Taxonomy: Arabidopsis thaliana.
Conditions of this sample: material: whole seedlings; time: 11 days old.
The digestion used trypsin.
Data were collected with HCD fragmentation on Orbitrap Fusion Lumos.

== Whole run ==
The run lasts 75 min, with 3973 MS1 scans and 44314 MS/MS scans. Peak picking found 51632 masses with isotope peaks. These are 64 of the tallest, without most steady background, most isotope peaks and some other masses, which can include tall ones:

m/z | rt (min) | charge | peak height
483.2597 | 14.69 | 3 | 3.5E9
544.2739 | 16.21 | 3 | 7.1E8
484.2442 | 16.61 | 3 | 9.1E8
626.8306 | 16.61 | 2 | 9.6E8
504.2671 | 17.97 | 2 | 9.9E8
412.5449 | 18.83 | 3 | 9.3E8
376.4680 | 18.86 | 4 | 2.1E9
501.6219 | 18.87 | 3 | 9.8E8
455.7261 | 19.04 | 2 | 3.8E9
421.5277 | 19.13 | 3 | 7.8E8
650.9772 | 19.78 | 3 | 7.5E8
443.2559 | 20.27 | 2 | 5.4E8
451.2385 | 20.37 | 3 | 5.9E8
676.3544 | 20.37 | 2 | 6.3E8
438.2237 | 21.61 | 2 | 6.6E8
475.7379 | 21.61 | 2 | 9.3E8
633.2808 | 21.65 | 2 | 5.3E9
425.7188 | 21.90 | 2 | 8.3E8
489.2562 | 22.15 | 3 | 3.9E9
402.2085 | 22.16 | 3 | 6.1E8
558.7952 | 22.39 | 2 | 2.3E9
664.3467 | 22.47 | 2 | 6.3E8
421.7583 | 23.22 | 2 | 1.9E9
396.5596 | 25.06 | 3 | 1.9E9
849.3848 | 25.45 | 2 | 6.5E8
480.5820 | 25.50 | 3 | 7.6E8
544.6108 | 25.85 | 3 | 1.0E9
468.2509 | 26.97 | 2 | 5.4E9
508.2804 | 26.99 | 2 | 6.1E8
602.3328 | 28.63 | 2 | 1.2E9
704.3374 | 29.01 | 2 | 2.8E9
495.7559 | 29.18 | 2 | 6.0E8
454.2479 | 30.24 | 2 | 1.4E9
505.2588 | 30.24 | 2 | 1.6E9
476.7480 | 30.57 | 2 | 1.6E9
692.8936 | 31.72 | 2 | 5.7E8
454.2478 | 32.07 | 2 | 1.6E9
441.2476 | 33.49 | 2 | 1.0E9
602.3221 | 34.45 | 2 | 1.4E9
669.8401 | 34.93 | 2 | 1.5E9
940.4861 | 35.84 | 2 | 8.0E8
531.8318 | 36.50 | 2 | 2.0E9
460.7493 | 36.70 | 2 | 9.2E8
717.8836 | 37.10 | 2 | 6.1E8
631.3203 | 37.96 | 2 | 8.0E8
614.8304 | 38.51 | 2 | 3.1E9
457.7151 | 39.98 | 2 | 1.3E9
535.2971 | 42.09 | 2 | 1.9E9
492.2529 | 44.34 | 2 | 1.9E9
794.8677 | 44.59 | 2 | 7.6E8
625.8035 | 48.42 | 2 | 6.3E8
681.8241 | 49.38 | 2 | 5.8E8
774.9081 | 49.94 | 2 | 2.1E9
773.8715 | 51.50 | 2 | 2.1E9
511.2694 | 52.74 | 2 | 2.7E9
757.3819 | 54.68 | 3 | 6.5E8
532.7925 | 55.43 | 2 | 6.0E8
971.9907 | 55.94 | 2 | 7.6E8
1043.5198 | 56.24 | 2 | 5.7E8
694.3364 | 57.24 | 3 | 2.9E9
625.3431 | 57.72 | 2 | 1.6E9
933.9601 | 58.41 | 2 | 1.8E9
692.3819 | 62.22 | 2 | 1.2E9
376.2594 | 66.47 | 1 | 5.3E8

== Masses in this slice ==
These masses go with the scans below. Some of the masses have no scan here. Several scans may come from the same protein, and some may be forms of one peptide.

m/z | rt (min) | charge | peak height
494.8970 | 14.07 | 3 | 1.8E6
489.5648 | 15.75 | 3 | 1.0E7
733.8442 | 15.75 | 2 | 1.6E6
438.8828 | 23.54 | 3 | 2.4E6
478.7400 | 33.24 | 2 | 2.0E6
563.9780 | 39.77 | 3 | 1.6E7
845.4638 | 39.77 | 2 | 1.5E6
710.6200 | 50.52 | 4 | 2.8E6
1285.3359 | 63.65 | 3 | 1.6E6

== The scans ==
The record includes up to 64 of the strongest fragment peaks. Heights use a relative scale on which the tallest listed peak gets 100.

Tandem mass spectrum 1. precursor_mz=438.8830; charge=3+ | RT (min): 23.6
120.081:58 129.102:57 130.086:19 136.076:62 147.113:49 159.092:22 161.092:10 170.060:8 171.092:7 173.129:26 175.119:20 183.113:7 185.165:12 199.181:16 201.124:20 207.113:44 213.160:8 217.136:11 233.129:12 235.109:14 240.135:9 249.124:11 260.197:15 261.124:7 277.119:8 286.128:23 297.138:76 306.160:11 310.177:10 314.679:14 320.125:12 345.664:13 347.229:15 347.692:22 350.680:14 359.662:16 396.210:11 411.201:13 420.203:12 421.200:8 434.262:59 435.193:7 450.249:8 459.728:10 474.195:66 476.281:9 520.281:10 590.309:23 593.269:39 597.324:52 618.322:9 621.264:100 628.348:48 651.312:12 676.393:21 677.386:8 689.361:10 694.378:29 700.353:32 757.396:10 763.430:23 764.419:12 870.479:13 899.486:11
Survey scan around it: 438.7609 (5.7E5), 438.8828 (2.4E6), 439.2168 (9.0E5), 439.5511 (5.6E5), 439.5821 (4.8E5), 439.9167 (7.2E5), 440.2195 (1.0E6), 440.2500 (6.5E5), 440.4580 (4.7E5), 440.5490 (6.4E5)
Ion assignments:
147.11  y1 +K
260.20  y2 +I
347.23  y3 +S
434.26  y4 +S
597.32  y5 +Y
694.38  y6 +P
347.69  y6^2
474.20  b4
621.26  b5 +F
359.66  b6^2 +P
129.10  y1-18
130.09  y1-17
593.27  a5
120.08  F immonium
136.08  Y immonium
Best candidate: SDRDFPYSSIK - secure

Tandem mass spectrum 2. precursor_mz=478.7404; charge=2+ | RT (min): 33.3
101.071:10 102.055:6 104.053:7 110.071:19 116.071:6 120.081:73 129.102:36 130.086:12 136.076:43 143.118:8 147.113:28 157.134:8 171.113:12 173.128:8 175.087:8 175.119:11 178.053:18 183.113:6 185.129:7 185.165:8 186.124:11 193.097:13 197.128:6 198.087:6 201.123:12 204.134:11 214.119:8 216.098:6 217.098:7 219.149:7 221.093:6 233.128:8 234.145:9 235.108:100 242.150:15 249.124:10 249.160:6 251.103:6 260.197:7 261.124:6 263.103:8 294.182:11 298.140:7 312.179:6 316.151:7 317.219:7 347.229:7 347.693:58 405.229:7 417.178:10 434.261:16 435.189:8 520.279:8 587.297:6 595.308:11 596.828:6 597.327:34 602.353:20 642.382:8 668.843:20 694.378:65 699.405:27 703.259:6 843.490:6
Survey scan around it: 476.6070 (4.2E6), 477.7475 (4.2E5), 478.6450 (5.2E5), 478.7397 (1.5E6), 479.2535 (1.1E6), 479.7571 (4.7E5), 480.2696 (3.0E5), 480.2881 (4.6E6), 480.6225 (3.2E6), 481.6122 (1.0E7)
Relative to scan 1, this peptide measures about 358.16 Da lighter. Shared peaks include scan 1's y1, y2, y3, y4, y5, y6 and y6^2. Moved by the same mass: that scan's b5 to 263.10 (b2 here).
Ion assignments:
147.11  y1 +K
260.20  y2 +I
347.23  y3 +S
434.26  y4 +S
597.33  y5 +Y
694.38  y6 +P
347.69  y6^2
263.10  b2 +DF
129.10  y1-18
130.09  y1-17
235.11  a2
173.13  internal SI-28
183.11  internal SI-18
201.12  internal SI
233.13  internal PY-28
251.10  internal YS
261.12  internal PY
435.19  internal PYSS
120.08  F immonium
136.08  Y immonium
Best candidate: DFPYSSIK - secure

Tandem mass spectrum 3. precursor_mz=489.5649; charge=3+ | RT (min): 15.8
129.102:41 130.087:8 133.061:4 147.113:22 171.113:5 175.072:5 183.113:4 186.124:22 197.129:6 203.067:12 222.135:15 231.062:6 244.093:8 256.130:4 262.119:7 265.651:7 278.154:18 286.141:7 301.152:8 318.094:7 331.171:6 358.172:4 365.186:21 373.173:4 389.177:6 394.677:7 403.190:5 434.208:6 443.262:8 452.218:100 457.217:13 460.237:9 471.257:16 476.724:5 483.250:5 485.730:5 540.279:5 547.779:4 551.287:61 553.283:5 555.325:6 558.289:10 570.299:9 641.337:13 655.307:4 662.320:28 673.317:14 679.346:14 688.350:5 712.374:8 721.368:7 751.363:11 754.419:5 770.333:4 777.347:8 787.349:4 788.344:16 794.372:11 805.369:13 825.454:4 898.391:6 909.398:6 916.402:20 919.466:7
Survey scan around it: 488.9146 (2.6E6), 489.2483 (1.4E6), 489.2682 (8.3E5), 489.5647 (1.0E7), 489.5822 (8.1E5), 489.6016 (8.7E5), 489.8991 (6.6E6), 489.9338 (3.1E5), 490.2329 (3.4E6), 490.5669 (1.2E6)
Ion assignments:
147.11  y1 +K
278.15  y2 +M
365.19  y3 +S
452.22  y4 +S
551.29  y5 +V
679.35  y6 +Q
794.37  y7 +D
909.40  y8 +D
186.12  b2 +GK
301.15  b3 +D
358.17  b4 +G
471.26  b5 +L
558.29  b6 +S
673.32  b7 +D
788.34  b8 +D
394.68  b8^2
916.40  b9 +Q
129.10  y1-18
130.09  y1-17
434.21  y4-18
662.32  y6-17
331.17  y6-18^2
777.35  y7-17
389.18  y7-17^2
540.28  b6-18
655.31  b7-18
770.33  b8-18
898.39  b9-18
443.26  a5
171.11  internal GL
175.07  internal SS
203.07  internal SD
231.06  internal DD
244.09  internal DQ
286.14  internal DGL
318.09  internal SDD
373.17  internal DGLS
Best candidate: GKDGLSDDQVSSMK - secure

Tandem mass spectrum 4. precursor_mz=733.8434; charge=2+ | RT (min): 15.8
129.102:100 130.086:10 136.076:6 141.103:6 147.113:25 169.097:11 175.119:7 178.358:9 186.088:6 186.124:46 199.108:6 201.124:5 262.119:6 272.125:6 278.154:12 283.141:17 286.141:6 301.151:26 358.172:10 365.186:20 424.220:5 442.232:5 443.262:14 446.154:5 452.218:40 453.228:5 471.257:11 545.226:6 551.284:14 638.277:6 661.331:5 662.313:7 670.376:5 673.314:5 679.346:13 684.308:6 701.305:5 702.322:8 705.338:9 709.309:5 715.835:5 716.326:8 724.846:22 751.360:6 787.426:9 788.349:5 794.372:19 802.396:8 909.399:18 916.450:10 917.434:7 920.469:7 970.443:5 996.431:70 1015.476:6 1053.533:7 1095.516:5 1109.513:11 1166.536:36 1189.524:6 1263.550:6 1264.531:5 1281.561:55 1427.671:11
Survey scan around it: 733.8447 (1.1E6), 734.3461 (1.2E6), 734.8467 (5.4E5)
The same neutral mass as scan 3, at another charge and at about the same time. Shared peaks include that scan's y1, y2, y3, y4, y5, y6, y7 and y8.
Ion assignments:
147.11  y1 +K
278.15  y2 +M
365.19  y3 +S
452.22  y4 +S
551.28  y5 +V
679.35  y6 +Q
794.37  y7 +D
909.40  y8 +D
996.43  y9 +S
1109.51  y10 +L
1166.54  y11 +G
1281.56  y12 +D
705.34  y13^2 +K
186.12  b2 +GK
301.15  b3 +D
358.17  b4 +G
471.26  b5 +L
673.31  b7 +SD
788.35  b8 +D
1015.48  b10 +QV
1189.52  b12 +SS
129.10  y1-18
130.09  y1-17
661.33  y6-18
662.31  y6-17
1263.55  y12-18
1264.53  y12-17
169.10  b2-17
283.14  b3-18
443.26  a5
724.85  precursor-18^2
201.12  internal LS
286.14  internal DGL
446.15  internal SDDQ
Best candidate: GKDGLSDDQVSSMK - secure

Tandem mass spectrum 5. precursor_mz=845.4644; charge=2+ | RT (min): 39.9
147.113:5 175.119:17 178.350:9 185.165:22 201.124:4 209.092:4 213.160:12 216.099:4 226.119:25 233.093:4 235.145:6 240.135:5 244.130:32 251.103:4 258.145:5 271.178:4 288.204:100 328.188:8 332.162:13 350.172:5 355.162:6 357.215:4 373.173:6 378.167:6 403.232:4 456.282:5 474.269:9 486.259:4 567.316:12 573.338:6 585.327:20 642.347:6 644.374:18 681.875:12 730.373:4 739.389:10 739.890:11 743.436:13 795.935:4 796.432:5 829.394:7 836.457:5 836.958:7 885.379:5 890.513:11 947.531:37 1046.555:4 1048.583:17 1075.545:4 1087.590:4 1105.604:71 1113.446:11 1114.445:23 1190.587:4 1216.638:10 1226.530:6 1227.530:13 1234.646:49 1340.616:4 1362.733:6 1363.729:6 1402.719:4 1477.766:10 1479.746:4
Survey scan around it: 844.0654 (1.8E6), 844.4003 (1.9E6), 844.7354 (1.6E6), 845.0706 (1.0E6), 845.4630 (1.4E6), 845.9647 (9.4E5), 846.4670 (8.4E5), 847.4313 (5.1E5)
Ion assignments:
175.12  y1 +R
288.20  y2 +L
403.23  y3 +D
474.27  y4 +A
573.34  y5 +V
644.37  y6 +A
743.44  y7 +V
890.51  y8 +F
947.53  y9 +G
1048.58  y10 +T
1105.60  y11 +G
1234.65  y12 +E
1362.73  y13 +K
681.88  y13^2
1477.77  y14 +D
739.39  y14^2
795.94  y15^2 +L
213.16  b2 +VL
328.19  b3 +D
456.28  b4 +K
585.33  b5 +E
642.35  b6 +G
1046.56  b10
1402.72  b14
271.18  y2-17
1087.59  y11-18
567.32  b5-18
185.17  a2
836.46  precursor-18^2
836.96  precursor-17^2
216.10  internal GTG
240.14  internal KE-18
244.13  internal DK
258.15  internal KE
355.16  internal DKE-18
357.22  internal LDK
373.17  internal DKE
486.26  internal LDKE
739.89  y14^2 isotope
796.43  y15^2 isotope
1363.73  y13 isotope
Best candidate: VLDKEGTGFVAVADLR - secure

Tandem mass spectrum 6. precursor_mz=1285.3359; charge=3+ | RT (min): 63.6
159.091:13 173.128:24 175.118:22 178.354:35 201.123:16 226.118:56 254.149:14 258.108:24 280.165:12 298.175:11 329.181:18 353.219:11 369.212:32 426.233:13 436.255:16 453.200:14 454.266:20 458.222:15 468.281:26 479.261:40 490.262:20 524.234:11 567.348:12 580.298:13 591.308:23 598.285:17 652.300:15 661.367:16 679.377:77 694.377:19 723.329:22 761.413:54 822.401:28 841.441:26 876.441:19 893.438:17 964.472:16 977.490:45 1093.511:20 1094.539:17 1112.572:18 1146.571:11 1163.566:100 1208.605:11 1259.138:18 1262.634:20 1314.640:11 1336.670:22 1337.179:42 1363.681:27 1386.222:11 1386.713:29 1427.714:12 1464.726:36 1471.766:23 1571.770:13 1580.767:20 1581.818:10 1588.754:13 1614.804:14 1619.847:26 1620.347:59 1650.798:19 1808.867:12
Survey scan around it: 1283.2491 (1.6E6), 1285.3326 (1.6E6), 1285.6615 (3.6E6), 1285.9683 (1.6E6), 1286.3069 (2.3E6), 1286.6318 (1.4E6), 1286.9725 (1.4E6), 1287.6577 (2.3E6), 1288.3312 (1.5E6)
Ion assignments:
694.38  y6
841.44  y7 +F
1112.57  y9 +RD
1314.64  y11 +SD
1427.71  y12 +L
1094.54  y19^2
1336.67  y25^2
1386.22  y26^2 +V
1619.85  y31^2
201.12  b2 +SL
329.18  b3 +Q
458.22  b4 +E
580.30  y5-17
598.29  b6-18
173.13  a2
280.17  internal PSL-18
298.18  internal PSL
369.21  internal APSL
468.28  internal PSLAV
567.35  internal PSLAVV
1337.18  y25^2 isotope
1386.71  y26^2 isotope
1620.35  y31^2 isotope
Best candidate: SLQESAPSLAVVGVTGAVGQEFLSVLSDRDFPYSSIK - probable

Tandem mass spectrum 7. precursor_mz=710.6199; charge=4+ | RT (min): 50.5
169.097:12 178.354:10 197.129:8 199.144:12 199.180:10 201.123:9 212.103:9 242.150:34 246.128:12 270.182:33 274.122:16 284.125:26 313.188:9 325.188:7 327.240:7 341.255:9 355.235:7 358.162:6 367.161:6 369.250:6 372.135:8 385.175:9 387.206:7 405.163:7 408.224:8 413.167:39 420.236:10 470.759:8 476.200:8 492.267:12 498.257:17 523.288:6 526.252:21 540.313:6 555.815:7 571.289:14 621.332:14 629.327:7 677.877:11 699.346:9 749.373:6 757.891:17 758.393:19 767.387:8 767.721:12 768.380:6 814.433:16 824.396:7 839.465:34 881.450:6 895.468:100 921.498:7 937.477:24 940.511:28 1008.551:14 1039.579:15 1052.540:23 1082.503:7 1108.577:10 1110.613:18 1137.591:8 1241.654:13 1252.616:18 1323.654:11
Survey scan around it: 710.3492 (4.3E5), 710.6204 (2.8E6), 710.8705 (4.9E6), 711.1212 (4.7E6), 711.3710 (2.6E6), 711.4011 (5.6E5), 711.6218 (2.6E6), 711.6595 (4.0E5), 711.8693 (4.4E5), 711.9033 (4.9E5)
Ion assignments:
492.27  y4
629.33  y5 +H
839.47  y7 +PL
420.24  y7^2
940.51  y8 +T
470.76  y8^2
1039.58  y9 +V
1110.61  y10 +A
555.82  y10^2
1241.65  y11 +M
621.33  y11^2
677.88  y12^2 +L
757.89  y13^2 +C[Carbamidomethyl]
814.43  y14^2 +I
921.50  y16^2 +TI
767.39  y20^3
242.15  b3 +GAL
355.24  b4 +I
540.31  b6 +AN
201.12  y2-17
749.37  y13-17^2
523.29  b6-17
1082.50  b11-17
327.24  a4
369.25  internal ALIA
372.14  internal PNC[Carbamidomethyl]
387.21  internal IIC[Carbamidomethyl]
405.16  internal C[Carbamidomethyl]LM
476.20  internal C[Carbamidomethyl]LMA
758.39  y13^2 isotope
767.72  y20^3 isotope
Best candidate: GALIANPNC[Carbamidomethyl]STIIC[Carbamidomethyl]LMAVTPLHHHAK - secure

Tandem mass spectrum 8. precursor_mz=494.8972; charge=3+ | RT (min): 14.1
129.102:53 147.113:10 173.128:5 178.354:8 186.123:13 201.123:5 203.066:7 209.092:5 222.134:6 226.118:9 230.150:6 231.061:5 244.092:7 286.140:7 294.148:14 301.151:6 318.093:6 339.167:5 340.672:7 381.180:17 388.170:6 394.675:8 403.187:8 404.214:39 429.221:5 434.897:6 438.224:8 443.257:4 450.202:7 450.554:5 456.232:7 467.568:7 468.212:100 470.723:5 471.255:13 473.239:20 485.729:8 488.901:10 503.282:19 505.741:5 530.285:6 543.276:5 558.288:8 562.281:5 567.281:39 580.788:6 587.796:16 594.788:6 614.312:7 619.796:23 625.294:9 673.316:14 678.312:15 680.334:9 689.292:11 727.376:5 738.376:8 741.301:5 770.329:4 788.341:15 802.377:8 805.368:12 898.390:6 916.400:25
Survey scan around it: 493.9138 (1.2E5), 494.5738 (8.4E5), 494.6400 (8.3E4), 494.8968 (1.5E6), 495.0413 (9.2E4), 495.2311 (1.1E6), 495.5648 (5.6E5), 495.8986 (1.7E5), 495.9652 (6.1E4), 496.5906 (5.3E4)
Compared with scan 3, the neutral mass is about 16.00 Da heavier. Shared peaks include scan 3's b3, b5, b6, b7, b8, b8^2, b9 and y1. Moved by the same mass: scan 3's y2 to 294.15, y3 to 381.18, y4 to 468.21, y5 to 567.28.
Ion assignments:
147.11  y1 +K
294.15  y2 +M[Oxidation]
381.18  y3 +S
468.21  y4 +S
567.28  y5 +V
186.12  b2 +GK
301.15  b3 +D
471.26  b5 +GL
558.29  b6 +S
673.32  b7 +D
788.34  b8 +D
394.68  b8^2
916.40  b9 +Q
129.10  y1-18
230.15  y2-64
404.21  y4-64
450.20  y4-18
503.28  y5-64
678.31  y6-17
339.17  y6-18^2
770.33  b8-18
898.39  b9-18
173.13  internal LS-28
201.12  internal LS
203.07  internal SD
231.06  internal DD
244.09  internal DQ
286.14  internal DGL
318.09  internal SDD
Best candidate: GKDGLSDDQVSSM[Oxidation]K - secure
Probable second peptide in the scan: DKDLAHIEEHM[Oxidation]K [z=3] - b5 543.28, b6 680.33, y5 689.29, y6 802.38

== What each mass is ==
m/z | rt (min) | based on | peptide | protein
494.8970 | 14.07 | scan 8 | GKDGLSDDQVSSM[Oxidation]K | CML13
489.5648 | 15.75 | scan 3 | GKDGLSDDQVSSMK | CML13
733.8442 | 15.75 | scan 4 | GKDGLSDDQVSSMK | CML13
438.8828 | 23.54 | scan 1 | SDRDFPYSSIK | aspartate-semialdehyde dehydrogenase (A0A7G2DQT5)
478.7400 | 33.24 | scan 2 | DFPYSSIK | aspartate-semialdehyde dehydrogenase (A0A7G2DQT5)
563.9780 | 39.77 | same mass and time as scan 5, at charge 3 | VLDKEGTGFVAVADLR | CML13 (or a close relative)
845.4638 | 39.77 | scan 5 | VLDKEGTGFVAVADLR | CML13 (or a close relative)
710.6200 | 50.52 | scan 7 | GALIANPNC[Carbamidomethyl]STIIC[Carbamidomethyl]LMAVTPLHHHAK | aspartate-semialdehyde dehydrogenase (A0A7G2DQT5)
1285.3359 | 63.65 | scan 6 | SLQESAPSLAVVGVTGAVGQEFLSVLSDRDFPYSSIK | aspartate-semialdehyde dehydrogenase (A0A7G2DQT5)

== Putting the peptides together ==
- Scans 1, 2, 6 and 7: 4 peptides of aspartate-semialdehyde dehydrogenase (AT9943_LOCUS1275, A0A7G2DQT5). These scans cover residues 297-333 and 426-451 of its 639 residues.
- Scans 3, 4, 5 and 8: 2 peptides of Probable calcium-binding protein CML13 (CML13, Q94AZ4). These scans cover residues 2-15 and 91-106 of its 148 residues. 1 of the peptides could also come from a close relative.